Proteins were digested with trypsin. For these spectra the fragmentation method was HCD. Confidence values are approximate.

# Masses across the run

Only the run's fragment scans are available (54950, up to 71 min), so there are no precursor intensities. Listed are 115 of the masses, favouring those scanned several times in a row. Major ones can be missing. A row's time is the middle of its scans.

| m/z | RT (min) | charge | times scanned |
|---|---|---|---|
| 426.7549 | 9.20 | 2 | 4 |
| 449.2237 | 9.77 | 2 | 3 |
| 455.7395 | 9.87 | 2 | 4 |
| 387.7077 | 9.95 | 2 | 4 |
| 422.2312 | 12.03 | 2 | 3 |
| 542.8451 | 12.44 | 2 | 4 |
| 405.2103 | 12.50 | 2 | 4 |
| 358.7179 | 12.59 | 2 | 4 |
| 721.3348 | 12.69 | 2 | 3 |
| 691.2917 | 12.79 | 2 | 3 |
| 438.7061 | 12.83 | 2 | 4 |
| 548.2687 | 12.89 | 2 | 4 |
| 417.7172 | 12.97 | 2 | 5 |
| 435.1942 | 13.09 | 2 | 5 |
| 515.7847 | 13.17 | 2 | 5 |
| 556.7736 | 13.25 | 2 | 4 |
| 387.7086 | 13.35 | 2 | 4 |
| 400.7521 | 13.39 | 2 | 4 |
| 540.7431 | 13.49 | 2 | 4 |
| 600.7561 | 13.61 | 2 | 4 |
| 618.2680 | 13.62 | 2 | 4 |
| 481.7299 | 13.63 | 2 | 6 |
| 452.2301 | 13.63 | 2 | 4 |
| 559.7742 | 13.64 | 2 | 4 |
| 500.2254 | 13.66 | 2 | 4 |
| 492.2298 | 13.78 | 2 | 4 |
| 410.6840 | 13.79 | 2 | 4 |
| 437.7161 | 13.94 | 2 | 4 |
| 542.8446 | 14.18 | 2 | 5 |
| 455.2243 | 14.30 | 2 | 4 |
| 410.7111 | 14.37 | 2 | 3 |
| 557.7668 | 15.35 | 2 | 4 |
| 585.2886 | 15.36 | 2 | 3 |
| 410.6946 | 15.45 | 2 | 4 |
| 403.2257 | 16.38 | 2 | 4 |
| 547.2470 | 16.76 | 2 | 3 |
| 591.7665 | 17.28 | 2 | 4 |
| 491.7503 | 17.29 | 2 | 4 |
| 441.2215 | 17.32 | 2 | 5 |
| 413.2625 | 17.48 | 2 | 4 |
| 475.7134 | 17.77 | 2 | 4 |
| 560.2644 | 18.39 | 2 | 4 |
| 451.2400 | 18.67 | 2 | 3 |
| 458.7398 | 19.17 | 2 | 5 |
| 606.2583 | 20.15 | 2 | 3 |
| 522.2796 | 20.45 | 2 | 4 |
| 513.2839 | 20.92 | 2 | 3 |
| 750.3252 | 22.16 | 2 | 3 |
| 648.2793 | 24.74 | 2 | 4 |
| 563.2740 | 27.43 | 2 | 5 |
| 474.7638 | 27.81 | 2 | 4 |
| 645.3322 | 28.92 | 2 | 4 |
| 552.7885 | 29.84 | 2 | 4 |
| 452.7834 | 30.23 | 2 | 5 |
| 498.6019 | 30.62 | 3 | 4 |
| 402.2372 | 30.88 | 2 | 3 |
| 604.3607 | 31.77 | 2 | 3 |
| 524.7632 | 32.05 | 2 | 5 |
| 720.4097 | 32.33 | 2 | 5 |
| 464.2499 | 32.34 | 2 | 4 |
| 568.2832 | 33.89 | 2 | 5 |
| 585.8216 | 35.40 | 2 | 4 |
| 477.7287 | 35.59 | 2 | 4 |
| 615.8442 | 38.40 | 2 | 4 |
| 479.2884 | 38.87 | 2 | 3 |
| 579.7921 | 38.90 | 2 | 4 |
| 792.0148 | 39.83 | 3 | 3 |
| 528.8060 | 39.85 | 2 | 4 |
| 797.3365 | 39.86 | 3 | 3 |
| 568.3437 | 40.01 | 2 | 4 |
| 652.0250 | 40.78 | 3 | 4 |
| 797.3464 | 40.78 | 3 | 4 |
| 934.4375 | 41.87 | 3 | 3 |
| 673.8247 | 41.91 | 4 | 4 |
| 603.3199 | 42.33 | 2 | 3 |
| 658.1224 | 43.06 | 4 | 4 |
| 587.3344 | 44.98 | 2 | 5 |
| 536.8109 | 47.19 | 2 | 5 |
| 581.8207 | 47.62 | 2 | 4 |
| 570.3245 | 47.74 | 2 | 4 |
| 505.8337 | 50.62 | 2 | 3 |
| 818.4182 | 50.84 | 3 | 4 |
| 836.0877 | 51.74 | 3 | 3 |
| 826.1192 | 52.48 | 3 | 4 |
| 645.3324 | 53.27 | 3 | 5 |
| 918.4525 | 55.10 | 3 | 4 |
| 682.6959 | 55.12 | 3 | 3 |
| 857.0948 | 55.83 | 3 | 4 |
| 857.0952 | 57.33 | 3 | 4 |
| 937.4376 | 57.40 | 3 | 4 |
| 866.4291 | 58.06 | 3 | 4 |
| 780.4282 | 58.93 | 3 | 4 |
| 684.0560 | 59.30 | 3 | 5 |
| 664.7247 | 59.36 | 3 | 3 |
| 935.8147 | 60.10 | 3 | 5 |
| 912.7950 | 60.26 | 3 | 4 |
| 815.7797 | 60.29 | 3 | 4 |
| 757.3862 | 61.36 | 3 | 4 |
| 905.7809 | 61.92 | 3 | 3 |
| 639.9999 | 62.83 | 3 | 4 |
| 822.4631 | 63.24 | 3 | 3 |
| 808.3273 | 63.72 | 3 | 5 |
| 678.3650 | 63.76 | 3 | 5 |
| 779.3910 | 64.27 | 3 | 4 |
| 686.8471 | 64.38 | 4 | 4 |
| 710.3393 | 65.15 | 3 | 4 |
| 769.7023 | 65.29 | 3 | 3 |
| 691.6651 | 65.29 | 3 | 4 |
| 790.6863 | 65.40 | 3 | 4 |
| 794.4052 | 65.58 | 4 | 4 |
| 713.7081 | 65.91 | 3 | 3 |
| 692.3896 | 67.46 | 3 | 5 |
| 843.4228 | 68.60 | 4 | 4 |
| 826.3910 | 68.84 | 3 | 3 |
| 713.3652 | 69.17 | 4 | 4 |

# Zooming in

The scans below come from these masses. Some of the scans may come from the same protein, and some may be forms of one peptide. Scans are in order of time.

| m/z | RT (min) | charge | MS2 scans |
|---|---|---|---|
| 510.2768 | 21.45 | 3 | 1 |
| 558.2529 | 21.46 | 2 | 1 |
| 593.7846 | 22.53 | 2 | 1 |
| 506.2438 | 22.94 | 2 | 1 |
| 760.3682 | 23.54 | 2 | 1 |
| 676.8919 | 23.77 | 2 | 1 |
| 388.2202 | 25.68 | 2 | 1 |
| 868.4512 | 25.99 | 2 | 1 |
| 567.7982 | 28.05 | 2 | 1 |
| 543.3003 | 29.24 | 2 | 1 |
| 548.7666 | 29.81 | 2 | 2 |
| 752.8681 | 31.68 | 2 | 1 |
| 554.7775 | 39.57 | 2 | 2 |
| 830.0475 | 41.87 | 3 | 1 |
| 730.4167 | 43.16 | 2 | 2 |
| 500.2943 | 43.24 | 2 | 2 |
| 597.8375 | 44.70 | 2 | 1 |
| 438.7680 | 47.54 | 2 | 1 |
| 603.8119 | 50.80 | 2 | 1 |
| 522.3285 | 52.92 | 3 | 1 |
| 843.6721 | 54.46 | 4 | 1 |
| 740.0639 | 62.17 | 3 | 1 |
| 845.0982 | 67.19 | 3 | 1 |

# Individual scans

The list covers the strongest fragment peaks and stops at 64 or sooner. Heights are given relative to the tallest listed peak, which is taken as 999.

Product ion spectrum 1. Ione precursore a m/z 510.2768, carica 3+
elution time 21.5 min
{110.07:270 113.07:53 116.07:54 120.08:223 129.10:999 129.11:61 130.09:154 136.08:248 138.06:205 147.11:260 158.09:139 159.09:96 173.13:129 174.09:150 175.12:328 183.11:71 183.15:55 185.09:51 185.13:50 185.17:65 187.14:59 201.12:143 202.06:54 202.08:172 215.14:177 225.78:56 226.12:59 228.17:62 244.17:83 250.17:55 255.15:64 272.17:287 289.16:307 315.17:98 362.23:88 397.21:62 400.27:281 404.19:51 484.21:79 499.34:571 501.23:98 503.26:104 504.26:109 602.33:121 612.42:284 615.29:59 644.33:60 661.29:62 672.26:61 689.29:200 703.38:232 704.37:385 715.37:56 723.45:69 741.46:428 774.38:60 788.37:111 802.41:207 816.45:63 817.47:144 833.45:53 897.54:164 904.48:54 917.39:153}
Putative peptide: KEENMGVEIVKPR
Reliability: secure, 99%
Assignments:
129.11  imm(R)
158.09  y1-NH3
175.12  y1
185.09  b3-H2O^2
250.17  y4^2
255.15  y2-NH3
272.17  y2
362.23  y6-H2O^2
400.27  y3
484.21  b4-NH3
499.34  y4
501.23  b4
612.42  y5
661.29  a6
672.26  b6-NH3
689.29  b6
723.45  y6-H2O
741.46  y6
788.37  b7

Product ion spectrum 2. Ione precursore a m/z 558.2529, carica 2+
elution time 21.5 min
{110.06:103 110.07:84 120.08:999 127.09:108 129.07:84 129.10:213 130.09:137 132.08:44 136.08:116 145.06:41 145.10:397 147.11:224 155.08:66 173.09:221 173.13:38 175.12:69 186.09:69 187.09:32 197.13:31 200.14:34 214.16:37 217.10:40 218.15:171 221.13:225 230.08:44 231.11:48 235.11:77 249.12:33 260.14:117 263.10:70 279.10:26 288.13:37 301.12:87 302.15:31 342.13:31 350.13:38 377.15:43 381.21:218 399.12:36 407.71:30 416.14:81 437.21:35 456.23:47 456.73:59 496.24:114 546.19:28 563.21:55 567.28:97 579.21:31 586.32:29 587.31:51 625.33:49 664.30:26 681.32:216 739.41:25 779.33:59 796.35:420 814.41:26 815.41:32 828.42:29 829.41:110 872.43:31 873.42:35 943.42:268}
Putative peptide: ATFDNADYAK
Reliability: secure, 99%
Assignments:
120.08  imm(F)
129.10  y1-H2O
130.09  y1-NH3
136.08  imm(Y)
145.10  a2
147.11  y1
155.08  b2-H2O
173.09  b2
186.09  internal-NA
200.14  y2-H2O
218.15  y2
221.13  internal-TF-CO
230.08  internal-DN
231.11  internal-TF-H2O
235.11  internal-YA
249.12  internal-TF
263.10  internal-FD
279.10  internal-DY
301.12  internal-DNA
302.15  b3-H2O
350.13  internal-ADY
377.15  internal-FDN
381.21  y3
416.14  internal-DNAD
496.24  y4
567.28  y5
664.30  y6-NH3
681.32  y6
779.33  y7-NH3
796.35  y7
943.42  y8

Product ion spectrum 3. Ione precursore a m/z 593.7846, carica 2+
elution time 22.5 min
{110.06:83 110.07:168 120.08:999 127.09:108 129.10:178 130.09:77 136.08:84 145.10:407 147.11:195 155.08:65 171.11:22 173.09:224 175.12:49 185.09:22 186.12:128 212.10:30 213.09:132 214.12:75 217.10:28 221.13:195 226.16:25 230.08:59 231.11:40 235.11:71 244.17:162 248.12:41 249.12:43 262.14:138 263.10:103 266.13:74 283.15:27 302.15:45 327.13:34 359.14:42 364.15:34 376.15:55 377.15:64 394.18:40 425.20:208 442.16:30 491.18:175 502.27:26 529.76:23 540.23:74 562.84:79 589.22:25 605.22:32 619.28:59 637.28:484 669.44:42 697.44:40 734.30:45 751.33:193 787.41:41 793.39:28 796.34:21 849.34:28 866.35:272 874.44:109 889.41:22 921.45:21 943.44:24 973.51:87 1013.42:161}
Putative peptide: GAHQWSEFPK
Reliability: secure, 99%
Assignments:
110.07  imm(H)
120.08  imm(F)
129.10  y1-H2O
130.09  y1-NH3
147.11  y1
226.16  y2-H2O
244.17  y2
248.12  b3-H2O
266.13  b3
364.15  internal-SEF
394.18  b4
793.39  y6
796.34  b7
921.45  y7
Looks chimeric with: ATFDNPDYDK [z=2] - b2 173.09, y2 262.14, y3 425.20, y4 540.23, y5 637.28, y6 751.33, y7 866.35, y8 1013.42

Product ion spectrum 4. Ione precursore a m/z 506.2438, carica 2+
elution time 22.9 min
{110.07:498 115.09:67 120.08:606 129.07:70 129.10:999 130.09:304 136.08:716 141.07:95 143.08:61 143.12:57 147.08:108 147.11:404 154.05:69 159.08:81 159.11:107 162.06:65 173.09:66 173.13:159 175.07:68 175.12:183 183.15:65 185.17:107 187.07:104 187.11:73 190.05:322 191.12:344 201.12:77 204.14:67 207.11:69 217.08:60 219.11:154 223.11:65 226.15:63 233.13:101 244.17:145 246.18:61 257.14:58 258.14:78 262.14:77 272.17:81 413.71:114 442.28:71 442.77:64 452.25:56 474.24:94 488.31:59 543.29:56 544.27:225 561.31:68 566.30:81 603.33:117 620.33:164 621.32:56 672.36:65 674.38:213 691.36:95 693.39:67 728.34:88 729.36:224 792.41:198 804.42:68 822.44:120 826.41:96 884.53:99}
Putative peptide: [Acetyl]-M[Oxidation]EGFKVDK
Reliability: uncertain, 60%
Assignments:
120.08  imm(F)
129.10  y1-H2O
130.09  y1-NH3
147.11  y1
162.06  a1
190.05  b1
262.14  y2
474.24  p-CH4SO^2
693.39  y6
804.42  y7-H2O
822.44  y7

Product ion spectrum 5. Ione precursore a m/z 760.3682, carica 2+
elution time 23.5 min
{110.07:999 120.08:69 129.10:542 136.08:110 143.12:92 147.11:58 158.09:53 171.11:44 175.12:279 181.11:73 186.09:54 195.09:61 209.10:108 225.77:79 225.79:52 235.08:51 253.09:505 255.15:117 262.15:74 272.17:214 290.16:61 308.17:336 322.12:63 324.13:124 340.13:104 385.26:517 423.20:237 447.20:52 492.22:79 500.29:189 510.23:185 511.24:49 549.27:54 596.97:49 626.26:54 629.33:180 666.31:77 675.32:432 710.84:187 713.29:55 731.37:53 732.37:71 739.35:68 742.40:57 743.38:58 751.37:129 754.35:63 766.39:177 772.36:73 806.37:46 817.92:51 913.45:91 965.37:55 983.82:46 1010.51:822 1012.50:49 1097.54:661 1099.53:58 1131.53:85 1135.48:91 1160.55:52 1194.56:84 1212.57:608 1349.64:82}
Putative peptide: VAHDSPFHEDLPR
Reliability: secure, 99%
Assignments:
110.07  imm(H)
120.08  imm(F)
143.12  a2
158.09  y1-NH3
171.11  b2
175.12  y1
181.11  internal-AH-CO
209.10  internal-AH
253.09  internal-HD
255.15  y2-NH3
272.17  y2
290.16  b3-H2O
308.17  b3
322.12  internal-HDS-H2O
324.13  internal-AHD
340.13  internal-HDS
385.26  y3
423.20  b4
492.22  b5-H2O
500.29  y4
510.23  b5
549.27  y9^2
626.26  internal-PFHED
629.33  y5
666.31  y11-H2O^2
675.32  y11^2
710.84  y12^2
751.37  p-H2O^2
754.35  b7
766.39  y6
913.45  y7
1010.51  y8
1097.54  y9
1135.48  b10
1194.56  y10-H2O
1212.57  y10
1349.64  y11

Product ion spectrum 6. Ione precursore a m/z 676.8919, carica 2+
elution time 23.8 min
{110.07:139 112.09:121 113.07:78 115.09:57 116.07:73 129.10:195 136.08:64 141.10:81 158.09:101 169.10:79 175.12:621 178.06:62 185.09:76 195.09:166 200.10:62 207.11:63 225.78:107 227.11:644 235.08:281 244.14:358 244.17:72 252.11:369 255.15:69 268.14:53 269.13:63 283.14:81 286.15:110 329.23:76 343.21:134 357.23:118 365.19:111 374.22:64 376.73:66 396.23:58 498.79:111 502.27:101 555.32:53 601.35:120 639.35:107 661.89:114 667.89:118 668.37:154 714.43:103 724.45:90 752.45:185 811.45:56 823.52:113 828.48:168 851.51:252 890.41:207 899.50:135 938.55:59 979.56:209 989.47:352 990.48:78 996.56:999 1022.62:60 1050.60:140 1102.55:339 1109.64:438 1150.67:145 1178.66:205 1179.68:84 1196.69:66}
Putative peptide: SRLPANLVQAQR
Reliability: secure, 99%
Assignments:
112.09  imm(R-NH3)
141.10  internal-PA-CO
158.09  y1-NH3
169.10  internal-PA
175.12  y1
200.10  internal-QA
227.11  b2-NH3
244.14  b2
283.14  internal-PAN
286.15  y2-NH3
329.23  a3
357.23  b3
374.22  y3
376.73  b7^2
396.23  internal-LPAN
498.79  y9^2
502.27  y4
555.32  y10^2
601.35  y5
639.35  b6
667.89  p-H2O^2
668.37  p-NH3^2
714.43  y6
724.45  a7
752.45  b7
811.45  y7-NH3
823.52  a8
828.48  y7
851.51  b8
899.50  y8
979.56  b9
996.56  y9
1050.60  b10
1109.64  y10
1150.67  a11
1178.66  b11

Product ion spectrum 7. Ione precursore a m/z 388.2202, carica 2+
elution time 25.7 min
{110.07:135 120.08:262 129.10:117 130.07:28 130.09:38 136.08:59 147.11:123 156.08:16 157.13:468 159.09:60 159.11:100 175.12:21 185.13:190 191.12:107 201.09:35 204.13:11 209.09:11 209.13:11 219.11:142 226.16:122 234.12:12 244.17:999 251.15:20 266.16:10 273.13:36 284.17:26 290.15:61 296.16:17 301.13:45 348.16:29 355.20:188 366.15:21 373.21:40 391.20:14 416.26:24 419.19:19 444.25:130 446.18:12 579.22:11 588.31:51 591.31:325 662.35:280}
Putative peptide: LAFAEPK
Reliability: secure, 99%
Assignments:
120.08  imm(F)
129.10  y1-H2O
130.09  y1-NH3
147.11  y1
157.13  a2
185.13  b2
191.12  internal-AF-CO
201.09  internal-AE
219.11  internal-AF
226.16  y2-H2O
244.17  y2
290.15  internal-AFA
296.16  y5^2
348.16  internal-FAE
355.20  y3-H2O
373.21  y3
419.19  internal-AFAE
444.25  y4
591.31  y5
662.35  y6

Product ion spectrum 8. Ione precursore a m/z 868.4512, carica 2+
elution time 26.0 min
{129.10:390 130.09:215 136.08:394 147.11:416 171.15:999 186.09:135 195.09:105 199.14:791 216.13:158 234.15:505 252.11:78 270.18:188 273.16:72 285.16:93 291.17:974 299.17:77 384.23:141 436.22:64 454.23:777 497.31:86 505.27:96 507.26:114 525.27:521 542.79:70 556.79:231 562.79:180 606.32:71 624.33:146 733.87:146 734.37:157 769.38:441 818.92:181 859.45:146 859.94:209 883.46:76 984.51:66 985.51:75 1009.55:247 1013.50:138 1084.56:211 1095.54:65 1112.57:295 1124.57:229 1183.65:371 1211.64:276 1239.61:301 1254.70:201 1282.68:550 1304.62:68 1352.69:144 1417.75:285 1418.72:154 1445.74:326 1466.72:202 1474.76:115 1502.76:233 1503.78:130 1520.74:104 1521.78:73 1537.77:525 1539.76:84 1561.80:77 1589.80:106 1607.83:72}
Putative peptide: VVANLDDRTQVAYGSK
Reliability: favoured, 75%
Assignments:
129.10  y1-H2O
130.09  y1-NH3
136.08  imm(Y)
147.11  y1
171.15  a2
186.09  internal-AN
199.14  b2
216.13  y2-H2O
234.15  y2
270.18  b3
273.16  y3-H2O
285.16  internal-VAN
291.17  y3
299.17  internal-ANL
384.23  b4
436.22  y4-H2O
454.23  y4
497.31  b5
505.27  y9^2
507.26  y5-H2O
525.27  y5
556.79  b10^2
562.79  y10^2
606.32  b11^2
624.33  y6
733.87  y13^2
734.37  y13^2 isotope
769.38  y14^2
818.92  y15^2
859.45  p-H2O^2
859.94  p-NH3^2
883.46  b8
984.51  b9
985.51  b9 isotope
1009.55  y9
1095.54  b10-NH3
1112.57  b10
1124.57  y10
1183.65  a11
1211.64  b11
1282.68  b12
1352.69  y12
1417.75  a13
1445.74  b13
1466.72  y13
1502.76  b14
1520.74  y14-NH3
1537.77  y14
1561.80  a15
1589.80  b15

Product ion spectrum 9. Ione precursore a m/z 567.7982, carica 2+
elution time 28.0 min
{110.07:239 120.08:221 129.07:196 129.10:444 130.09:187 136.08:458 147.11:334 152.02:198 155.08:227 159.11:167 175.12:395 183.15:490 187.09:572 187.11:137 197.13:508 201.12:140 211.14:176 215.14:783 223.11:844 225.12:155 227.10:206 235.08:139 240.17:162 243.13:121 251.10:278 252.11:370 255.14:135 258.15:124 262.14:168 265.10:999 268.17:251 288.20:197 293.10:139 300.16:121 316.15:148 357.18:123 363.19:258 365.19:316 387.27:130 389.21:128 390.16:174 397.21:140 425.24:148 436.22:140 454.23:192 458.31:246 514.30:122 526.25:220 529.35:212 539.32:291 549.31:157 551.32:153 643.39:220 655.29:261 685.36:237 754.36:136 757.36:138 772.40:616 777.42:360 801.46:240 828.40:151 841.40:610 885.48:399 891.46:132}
Putative peptide: EINPEYLQK as its M+1 isotope
Reliability: secure, 98%
Assignments:
129.10  y1-H2O
130.09  y1-NH3
136.08  imm(Y)
147.11  y1
215.14  a2
225.12  b2-H2O
243.13  b2
258.15  y2-NH3
357.18  b3
389.21  y6^2
390.16  internal-PEY
436.22  b4-H2O
454.23  b4
551.32  y4
777.42  y6
891.46  y7

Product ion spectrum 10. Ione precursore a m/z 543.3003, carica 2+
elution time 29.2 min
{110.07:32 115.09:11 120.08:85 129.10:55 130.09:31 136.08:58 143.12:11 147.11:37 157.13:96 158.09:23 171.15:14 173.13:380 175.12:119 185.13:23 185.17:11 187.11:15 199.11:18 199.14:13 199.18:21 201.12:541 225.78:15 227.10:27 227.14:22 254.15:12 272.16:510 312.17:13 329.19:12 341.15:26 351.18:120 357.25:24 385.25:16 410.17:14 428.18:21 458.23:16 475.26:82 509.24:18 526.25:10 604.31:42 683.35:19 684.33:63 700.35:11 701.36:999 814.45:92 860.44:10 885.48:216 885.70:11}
Putative peptide: SLAIPENSVR
Reliability: secure, 99%
Assignments:
157.13  internal-LA-CO
158.09  y1-NH3
173.13  a2
175.12  y1
185.13  internal-LA
187.11  internal-SV
199.11  internal-PE-CO
201.12  b2
227.10  internal-PE
254.15  b3-H2O
272.16  b3
341.15  internal-PEN
351.18  y6^2
357.25  a4
385.25  b4
428.18  internal-PENS
458.23  y4-NH3
475.26  y4
604.31  y5
683.35  y6-H2O
684.33  y6-NH3
701.36  y6
814.45  y7
885.48  y8

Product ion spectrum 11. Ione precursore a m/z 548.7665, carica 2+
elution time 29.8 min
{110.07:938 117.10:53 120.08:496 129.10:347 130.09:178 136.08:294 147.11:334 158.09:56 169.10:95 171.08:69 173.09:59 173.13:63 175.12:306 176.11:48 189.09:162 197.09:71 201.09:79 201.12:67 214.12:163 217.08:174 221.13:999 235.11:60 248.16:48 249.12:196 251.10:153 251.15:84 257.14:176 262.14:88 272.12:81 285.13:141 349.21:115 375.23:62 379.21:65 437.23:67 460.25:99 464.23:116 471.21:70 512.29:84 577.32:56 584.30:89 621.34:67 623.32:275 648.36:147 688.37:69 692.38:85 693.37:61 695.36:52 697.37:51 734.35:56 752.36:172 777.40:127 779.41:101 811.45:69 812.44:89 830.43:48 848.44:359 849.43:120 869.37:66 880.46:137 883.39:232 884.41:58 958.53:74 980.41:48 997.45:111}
Putative peptide: SETSALEGFR
Reliability: probable, 85%
Alternative assignments: TDTSALEGFR (outside chance, 5%)
Assignments under the best match:
120.08  imm(F)
158.09  y1-NH3
175.12  y1
189.09  a2
217.08  b2
379.21  y3
621.34  y5
692.38  y6
779.41  y7
880.46  y8

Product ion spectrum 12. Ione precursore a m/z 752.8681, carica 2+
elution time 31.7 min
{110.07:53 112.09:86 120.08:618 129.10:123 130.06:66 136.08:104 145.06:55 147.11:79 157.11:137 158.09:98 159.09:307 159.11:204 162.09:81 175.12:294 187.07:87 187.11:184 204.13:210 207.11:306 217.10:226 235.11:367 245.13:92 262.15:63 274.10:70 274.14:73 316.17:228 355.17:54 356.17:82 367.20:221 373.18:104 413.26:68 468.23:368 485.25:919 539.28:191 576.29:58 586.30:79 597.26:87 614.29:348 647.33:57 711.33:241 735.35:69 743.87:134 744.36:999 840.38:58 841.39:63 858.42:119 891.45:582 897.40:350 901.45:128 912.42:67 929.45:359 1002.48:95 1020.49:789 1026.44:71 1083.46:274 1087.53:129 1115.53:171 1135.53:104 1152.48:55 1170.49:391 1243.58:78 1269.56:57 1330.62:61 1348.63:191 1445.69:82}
Putative peptide: RGGVDEPFAWQSR
Reliability: secure, 99%
Assignments:
112.09  imm(R-NH3)
120.08  imm(F)
157.11  y1-H2O
158.09  y1-NH3
159.09  imm(W)
175.12  y1
245.13  y2-NH3
262.15  y2
316.17  internal-PFA
356.17  b7^2
373.18  y3-NH3
468.23  b5-NH3
485.25  b5
576.29  y4
586.30  a6
597.26  b6-NH3
614.29  b6
647.33  y5
711.33  b7
743.87  p-H2O^2
744.36  p-NH3^2
841.39  b8-NH3
858.42  b8
891.45  y7
901.45  a9
912.42  b9-NH3
929.45  b9
1002.48  y8-H2O
1020.49  y8
1087.53  a10
1115.53  b10
1135.53  y9
1243.58  b11
1330.62  b12
1348.63  y12
Looks chimeric with: FSVSGEGEGDATYGK [z=2] - y1 147.11, y2 204.13, b2 235.11, y3 367.20, y5 539.28, y8 840.38, y9 897.40, y10 1026.44, y11 1083.46, y12 1170.49, y13 1269.56

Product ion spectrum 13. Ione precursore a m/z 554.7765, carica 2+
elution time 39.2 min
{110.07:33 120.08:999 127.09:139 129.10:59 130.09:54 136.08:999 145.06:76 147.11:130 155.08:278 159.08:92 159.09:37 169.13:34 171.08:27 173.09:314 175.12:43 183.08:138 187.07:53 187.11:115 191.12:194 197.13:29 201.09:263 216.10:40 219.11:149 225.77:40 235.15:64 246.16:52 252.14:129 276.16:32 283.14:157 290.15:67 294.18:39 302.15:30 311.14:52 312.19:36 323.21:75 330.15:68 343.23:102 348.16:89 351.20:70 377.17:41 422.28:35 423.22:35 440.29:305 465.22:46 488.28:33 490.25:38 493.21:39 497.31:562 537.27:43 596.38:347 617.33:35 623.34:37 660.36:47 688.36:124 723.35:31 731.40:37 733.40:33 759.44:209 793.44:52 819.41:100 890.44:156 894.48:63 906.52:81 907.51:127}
Putative peptide: AFAMAELEAR
Reliability: secure, 99%
Assignments:
120.08  imm(F)
175.12  y1
191.12  a2
219.11  b2
246.16  y2
290.15  b3
488.28  y4
617.33  y5
688.36  y6
819.41  y7
890.44  y8
Looks chimeric with: EAFYVGPPVK [z=2] - y1 147.11, b2 201.09, y3 343.23, b3 348.16, y4 440.29, y5 497.31, y6 596.38, y7 759.44

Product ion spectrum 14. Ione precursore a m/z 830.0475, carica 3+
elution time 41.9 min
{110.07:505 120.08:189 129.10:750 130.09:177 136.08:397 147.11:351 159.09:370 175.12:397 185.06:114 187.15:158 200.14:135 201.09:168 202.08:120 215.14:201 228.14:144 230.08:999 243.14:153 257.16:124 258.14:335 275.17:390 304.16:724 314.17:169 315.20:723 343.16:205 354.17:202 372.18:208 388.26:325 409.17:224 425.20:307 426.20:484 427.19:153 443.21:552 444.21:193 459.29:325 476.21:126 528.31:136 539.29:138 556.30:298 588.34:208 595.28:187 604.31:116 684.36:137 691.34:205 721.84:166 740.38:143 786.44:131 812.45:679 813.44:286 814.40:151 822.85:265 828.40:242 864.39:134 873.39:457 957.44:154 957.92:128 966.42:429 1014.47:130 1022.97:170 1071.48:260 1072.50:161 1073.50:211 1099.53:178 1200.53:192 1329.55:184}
Putative peptide: DNLTLWTSDLEEGGEHSKGDER
Reliability: secure, 99%
Assignments:
110.07  imm(H)
159.09  imm(W)
175.12  y1
187.15  internal-LT-CO
200.14  internal-NL-CO
202.08  a2
215.14  internal-LT
228.14  internal-NL
230.08  b2
243.14  internal-LE
304.16  y2
343.16  b3
354.17  internal-LEE-H2O
372.18  internal-LEE
426.20  b4-H2O
444.21  b4
476.21  y4
539.29  b5-H2O
604.31  y5
691.34  y6
721.84  y13^2
822.85  y15^2
828.40  y7
864.39  y16-H2O^2
873.39  y16^2
957.44  y8
957.92  y17-NH3^2
966.42  y17^2
1022.97  y18^2
1071.48  y10
1073.50  y19^2
1200.53  y11

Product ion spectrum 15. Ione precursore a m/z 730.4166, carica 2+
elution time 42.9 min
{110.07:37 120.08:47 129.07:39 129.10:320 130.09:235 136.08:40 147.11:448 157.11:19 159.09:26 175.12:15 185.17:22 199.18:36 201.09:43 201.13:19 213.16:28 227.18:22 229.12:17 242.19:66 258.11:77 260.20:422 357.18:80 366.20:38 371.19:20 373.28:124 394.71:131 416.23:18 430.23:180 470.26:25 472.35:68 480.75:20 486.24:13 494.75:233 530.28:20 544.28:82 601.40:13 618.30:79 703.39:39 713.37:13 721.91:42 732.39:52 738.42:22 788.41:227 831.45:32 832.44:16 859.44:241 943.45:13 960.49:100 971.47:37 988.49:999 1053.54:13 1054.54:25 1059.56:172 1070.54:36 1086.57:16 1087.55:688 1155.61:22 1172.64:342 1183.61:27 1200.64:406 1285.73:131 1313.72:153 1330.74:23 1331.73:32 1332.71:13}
Putative peptide: RAEGGFLGAEVILK
Reliability: secure, 99%
Assignments:
120.08  imm(F)
129.07  internal-GA
129.10  y1-H2O
130.09  y1-NH3
147.11  y1
185.17  internal-VI-CO
199.18  internal-IL-CO
201.09  internal-AE
201.13  internal-EV-CO
213.16  internal-VI
227.18  internal-IL
229.12  internal-EV
242.19  y2-H2O
258.11  internal-AEG
260.20  y2
357.18  b3
366.20  b7^2
371.19  internal-LGAE
373.28  y3
394.71  b8^2
430.23  b9^2
472.35  y4
494.75  b10^2
544.28  b11^2
601.40  y5
618.30  b6
713.37  b7-H2O
721.91  p-NH3^2
788.41  b8
831.45  a9
859.44  b9
960.49  a10
971.47  b10-NH3
988.49  b10
1059.56  a11
1070.54  b11-NH3
1087.55  b11
1172.64  a12
1183.61  b12-NH3
1200.64  b12
1285.73  y13-H2O
1313.72  b13

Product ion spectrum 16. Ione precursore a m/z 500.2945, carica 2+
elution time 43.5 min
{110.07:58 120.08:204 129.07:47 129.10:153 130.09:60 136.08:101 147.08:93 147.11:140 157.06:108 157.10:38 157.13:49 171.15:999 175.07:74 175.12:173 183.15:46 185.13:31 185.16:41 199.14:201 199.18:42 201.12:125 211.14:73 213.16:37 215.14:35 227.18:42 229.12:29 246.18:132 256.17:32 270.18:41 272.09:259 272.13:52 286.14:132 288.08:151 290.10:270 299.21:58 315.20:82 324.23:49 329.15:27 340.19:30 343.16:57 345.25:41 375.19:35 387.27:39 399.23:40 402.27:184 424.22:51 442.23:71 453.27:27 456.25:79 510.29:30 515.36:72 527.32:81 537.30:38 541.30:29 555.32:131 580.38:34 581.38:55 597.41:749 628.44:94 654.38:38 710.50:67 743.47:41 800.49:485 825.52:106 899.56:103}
Putative peptide: QAELLVKAQ
Reliability: favoured, 65%
Alternative assignments: LDGGQLVAVK (outside chance, 15%)
Assignments under the best match:
129.07  y1-H2O
147.08  y1
329.15  b3
424.22  b4-H2O
442.23  b4
527.32  a5
537.30  b5-H2O
555.32  b5
654.38  b6
800.49  y7

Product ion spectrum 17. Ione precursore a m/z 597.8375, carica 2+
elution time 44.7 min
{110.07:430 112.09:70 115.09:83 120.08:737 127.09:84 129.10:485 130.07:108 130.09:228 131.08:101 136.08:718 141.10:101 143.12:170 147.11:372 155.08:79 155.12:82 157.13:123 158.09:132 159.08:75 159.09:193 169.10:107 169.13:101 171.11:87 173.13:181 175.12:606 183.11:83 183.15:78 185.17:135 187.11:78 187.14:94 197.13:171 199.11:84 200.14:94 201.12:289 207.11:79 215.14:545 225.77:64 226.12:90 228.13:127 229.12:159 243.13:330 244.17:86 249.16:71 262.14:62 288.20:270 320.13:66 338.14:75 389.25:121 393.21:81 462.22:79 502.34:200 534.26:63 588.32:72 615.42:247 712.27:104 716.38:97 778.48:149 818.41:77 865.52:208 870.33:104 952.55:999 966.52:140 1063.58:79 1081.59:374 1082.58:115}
Putative peptide: IESSYIITLR
Reliability: secure, 99%
Assignments:
112.09  imm(R-NH3)
136.08  imm(Y)
158.09  y1-NH3
175.12  y1
215.14  a2
243.13  b2
288.20  y2
320.13  internal-SSY-H2O
338.14  internal-SSY
389.25  y3
502.34  y4
615.42  y5
778.48  y6
865.52  y7
952.55  y8
1063.58  y9-H2O
1081.59  y9

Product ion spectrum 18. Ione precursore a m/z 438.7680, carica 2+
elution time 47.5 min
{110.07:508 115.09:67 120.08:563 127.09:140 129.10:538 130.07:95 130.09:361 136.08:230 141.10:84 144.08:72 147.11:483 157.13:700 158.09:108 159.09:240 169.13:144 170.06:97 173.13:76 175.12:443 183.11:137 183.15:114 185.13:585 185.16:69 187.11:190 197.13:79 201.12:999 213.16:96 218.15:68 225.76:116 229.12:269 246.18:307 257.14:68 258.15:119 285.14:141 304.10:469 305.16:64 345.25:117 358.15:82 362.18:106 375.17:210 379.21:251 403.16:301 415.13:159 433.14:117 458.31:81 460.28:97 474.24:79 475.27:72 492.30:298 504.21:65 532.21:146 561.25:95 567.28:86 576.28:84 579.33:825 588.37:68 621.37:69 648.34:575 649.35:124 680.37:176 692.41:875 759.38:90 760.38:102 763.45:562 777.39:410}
Putative peptide: LALSLGFR
Reliability: probable, 95%
Assignments:
120.08  imm(F)
157.13  a2
158.09  y1-NH3
175.12  y1
185.13  b2
258.15  internal-SLG
305.16  y2-NH3
362.18  y3-NH3
379.21  y3
475.27  y4-NH3
492.30  y4
579.33  y5
692.41  y6
763.45  y7

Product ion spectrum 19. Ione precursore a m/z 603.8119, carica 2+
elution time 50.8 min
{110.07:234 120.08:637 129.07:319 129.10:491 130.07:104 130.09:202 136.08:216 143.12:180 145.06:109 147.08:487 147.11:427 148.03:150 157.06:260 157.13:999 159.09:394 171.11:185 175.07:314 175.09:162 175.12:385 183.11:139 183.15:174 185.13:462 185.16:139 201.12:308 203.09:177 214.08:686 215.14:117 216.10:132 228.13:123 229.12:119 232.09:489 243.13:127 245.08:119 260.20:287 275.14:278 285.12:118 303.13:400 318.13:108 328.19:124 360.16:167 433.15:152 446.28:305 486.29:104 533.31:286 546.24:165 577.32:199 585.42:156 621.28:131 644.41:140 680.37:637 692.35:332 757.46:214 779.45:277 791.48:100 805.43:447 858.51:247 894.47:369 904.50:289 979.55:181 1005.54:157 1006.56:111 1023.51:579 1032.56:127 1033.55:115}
Putative peptide: SSGAVIDMWIK
Reliability: secure, 99%
Assignments:
129.10  y1-H2O
130.09  y1-NH3
147.08  a2
147.11  y1
157.06  b2-H2O
159.09  imm(W)
175.07  b2
214.08  b3-H2O
216.10  internal-SGA
228.13  internal-GAV
232.09  b3
260.20  y2
275.14  a4
285.12  b4-H2O
303.13  b4
328.19  internal-VID
360.16  internal-IDM
433.15  internal-DMW
446.28  y3
546.24  internal-IDMW
577.32  y4
692.35  y5
805.43  y6
904.50  y7
1032.56  y9

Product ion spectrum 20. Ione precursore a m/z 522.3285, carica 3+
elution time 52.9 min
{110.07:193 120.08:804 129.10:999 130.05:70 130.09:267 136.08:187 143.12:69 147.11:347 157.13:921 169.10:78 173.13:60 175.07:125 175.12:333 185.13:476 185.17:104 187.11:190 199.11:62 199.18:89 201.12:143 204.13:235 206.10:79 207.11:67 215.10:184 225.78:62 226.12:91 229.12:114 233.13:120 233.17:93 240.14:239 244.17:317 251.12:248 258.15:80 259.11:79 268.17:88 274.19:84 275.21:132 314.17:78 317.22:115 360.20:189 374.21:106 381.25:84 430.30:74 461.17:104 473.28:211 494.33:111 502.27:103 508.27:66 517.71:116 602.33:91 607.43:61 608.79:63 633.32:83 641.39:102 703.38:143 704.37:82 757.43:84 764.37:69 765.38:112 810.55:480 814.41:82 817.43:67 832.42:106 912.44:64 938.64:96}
Putative peptide: ALVDVEKPGLLLLGK
Reliability: secure, 99%
Assignments:
129.10  y1-H2O
130.09  y1-NH3
147.11  y1
157.13  a2
185.13  b2
187.11  y2-NH3
204.13  y2
268.17  internal-PGL
314.17  internal-VDV
317.22  y3
381.25  internal-PGLL
430.30  y4
494.33  internal-PGLLL
641.39  y12^2
810.55  y8
938.64  y9

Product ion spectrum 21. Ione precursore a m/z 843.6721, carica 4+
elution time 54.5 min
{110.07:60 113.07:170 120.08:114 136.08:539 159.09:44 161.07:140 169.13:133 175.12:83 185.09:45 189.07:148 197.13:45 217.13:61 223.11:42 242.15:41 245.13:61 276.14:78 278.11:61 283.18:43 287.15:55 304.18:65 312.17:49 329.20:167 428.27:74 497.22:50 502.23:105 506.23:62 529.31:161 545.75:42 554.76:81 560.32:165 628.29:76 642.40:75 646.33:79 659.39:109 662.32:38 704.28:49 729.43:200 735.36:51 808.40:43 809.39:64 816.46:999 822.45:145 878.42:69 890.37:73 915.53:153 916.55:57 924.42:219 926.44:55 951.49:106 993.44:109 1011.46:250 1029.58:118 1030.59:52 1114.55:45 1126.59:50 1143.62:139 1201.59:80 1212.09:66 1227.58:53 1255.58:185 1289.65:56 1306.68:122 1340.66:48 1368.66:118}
Putative peptide: FRPSSAYDSPFLTTNAGGPVYNNVSSLTVGPR
Reliability: secure, 99%
Assignments:
120.08  imm(F)
136.08  imm(Y)
169.13  internal-PV-CO
175.12  y1
185.09  internal-PS
197.13  internal-PV
217.13  internal-PF-CO
245.13  internal-PF
278.11  internal-YN
287.15  b2-NH3
304.18  b2
312.17  y3-NH3
329.20  y3
428.27  y4
497.22  b9-H2O^2
506.23  b9^2
529.31  y5
545.75  b10-H2O^2
554.76  b10^2
628.29  b11^2
642.40  y6
646.33  b6
729.43  y7
735.36  b13^2
809.39  b7
816.46  y8
878.42  b16^2
915.53  y9
924.42  b8
926.44  b18-H2O^2
993.44  b9-H2O
1011.46  b9
1029.58  y10
1126.59  y11-NH3
1143.62  y11
1227.58  a11
1255.58  b11
1289.65  y12-NH3
1306.68  y12
1340.66  a12
1368.66  b12

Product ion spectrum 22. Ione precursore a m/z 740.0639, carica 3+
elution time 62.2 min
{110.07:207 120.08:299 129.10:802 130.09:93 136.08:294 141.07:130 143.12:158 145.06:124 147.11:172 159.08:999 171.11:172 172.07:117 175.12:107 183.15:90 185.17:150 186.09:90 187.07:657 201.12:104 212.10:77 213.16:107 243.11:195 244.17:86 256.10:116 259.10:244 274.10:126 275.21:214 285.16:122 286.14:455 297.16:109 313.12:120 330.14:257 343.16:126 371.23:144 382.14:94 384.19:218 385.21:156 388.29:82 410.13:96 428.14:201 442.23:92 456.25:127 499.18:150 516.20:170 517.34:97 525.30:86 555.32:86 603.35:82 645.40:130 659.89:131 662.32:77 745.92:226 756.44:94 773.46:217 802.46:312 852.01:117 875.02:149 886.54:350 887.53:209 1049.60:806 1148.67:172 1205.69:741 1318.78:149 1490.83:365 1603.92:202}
Putative peptide: DASGNAVLGDIGVYLQQEIKK
Reliability: secure, 99%
Assignments:
129.10  y1-H2O
130.09  y1-NH3
136.08  imm(Y)
143.12  internal-AV-CO
145.06  internal-SG
147.11  y1
159.08  a2
171.11  internal-AV
172.07  internal-GN
185.17  internal-VL-CO
186.09  internal-NA
187.07  b2
213.16  internal-VL
243.11  internal-GNA
256.10  b3-H2O
259.10  internal-SGN
274.10  b3
275.21  y2
285.16  internal-NAV
286.14  internal-LGD
313.12  b4-H2O
330.14  internal-ASGN
343.16  internal-GDIG
385.21  internal-VLGD
388.29  y3
428.14  b5-NH3
499.18  b6-NH3
516.20  b6
517.34  y4
525.30  y8^2
603.35  y10^2
645.40  y5
659.89  y11^2
745.92  y13^2
756.44  y6-NH3
773.46  y6
802.46  y14^2
886.54  y7
1049.60  y8
1148.67  y9
1205.69  y10
1318.78  y11
1490.83  y13
1603.92  y14

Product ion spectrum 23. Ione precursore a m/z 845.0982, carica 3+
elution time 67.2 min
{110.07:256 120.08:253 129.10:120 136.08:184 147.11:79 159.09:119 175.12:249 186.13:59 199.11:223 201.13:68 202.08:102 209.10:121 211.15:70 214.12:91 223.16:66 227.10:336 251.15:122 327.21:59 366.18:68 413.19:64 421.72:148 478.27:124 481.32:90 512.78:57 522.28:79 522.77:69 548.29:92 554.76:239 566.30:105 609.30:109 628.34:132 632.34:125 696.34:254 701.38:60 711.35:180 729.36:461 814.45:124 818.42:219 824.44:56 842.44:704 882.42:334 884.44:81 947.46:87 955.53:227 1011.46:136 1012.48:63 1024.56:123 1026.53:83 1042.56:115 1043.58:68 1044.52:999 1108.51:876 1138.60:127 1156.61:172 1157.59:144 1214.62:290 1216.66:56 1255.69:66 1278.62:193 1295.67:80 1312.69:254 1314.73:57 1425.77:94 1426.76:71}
Putative peptide: HLDLSYLLSNVGLPEWSSSM[Oxidation]IR
Reliability: uncertain, 50%
Alternative assignments: HLDLSYILSNVGLPEWSSSM[Oxidation]IR (uncertain, 50%)
Assignments under the best match:
110.07  imm(H)
136.08  imm(Y)
159.09  imm(W)
175.12  y1
199.11  internal-PE-CO
201.13  internal-LS
202.08  internal-SN
211.15  internal-LP
214.12  internal-NV
223.16  a2
227.10  internal-PE
251.15  b2
366.18  b3
421.72  b7^2
478.27  b8^2
512.78  b9-H2O^2
522.28  y4
548.29  b5-H2O
554.76  y9^2
566.30  b5
609.30  y5
628.34  b11^2
632.34  y6-CH4SO
696.34  y6
711.35  b6-H2O
729.36  b6
814.45  a7
818.42  y7-CH4SO
824.44  b7-H2O
842.44  b7
882.42  y7
947.46  y8-CH4SO
955.53  b8
1011.46  y8
1024.56  b9-H2O
1042.56  b9
1044.52  y9-CH4SO
1108.51  y9
1138.60  b10-H2O
1156.61  b10
1157.59  y10-CH4SO
1214.62  y11-CH4SO
1278.62  y11
1295.67  b12-NH3
1312.69  b12
1425.77  b13

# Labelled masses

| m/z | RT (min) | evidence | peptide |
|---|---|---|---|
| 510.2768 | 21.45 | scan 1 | KEENMGVEIVKPR |
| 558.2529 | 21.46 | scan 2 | ATFDNADYAK |
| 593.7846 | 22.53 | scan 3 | GAHQWSEFPK |
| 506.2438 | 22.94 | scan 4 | [Acetyl]-M[Oxidation]EGFKVDK (uncertain) |
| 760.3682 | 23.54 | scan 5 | VAHDSPFHEDLPR |
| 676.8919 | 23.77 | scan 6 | SRLPANLVQAQR |
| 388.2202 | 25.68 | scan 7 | LAFAEPK |
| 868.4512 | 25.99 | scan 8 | VVANLDDRTQVAYGSK (uncertain) |
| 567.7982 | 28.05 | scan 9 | EINPEYLQK as its M+1 isotope |
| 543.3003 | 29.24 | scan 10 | SLAIPENSVR |
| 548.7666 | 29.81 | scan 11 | SETSALEGFR |
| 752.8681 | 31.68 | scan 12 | RGGVDEPFAWQSR |
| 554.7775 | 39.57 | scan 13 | AFAMAELEAR |
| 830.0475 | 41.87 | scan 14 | DNLTLWTSDLEEGGEHSKGDER |
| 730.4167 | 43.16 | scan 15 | RAEGGFLGAEVILK |
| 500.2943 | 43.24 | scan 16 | QAELLVKAQ (uncertain) |
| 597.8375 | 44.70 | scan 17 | IESSYIITLR |
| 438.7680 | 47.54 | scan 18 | LALSLGFR |
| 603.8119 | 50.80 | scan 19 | SSGAVIDMWIK |
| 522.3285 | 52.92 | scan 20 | ALVDVEKPGLLLLGK |
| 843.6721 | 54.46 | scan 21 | FRPSSAYDSPFLTTNAGGPVYNNVSSLTVGPR |
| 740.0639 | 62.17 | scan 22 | DASGNAVLGDIGVYLQQEIKK |
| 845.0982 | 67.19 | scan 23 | HLDLSYLLSNVGLPEWSSSM[Oxidation]IR (I or L uncertain) |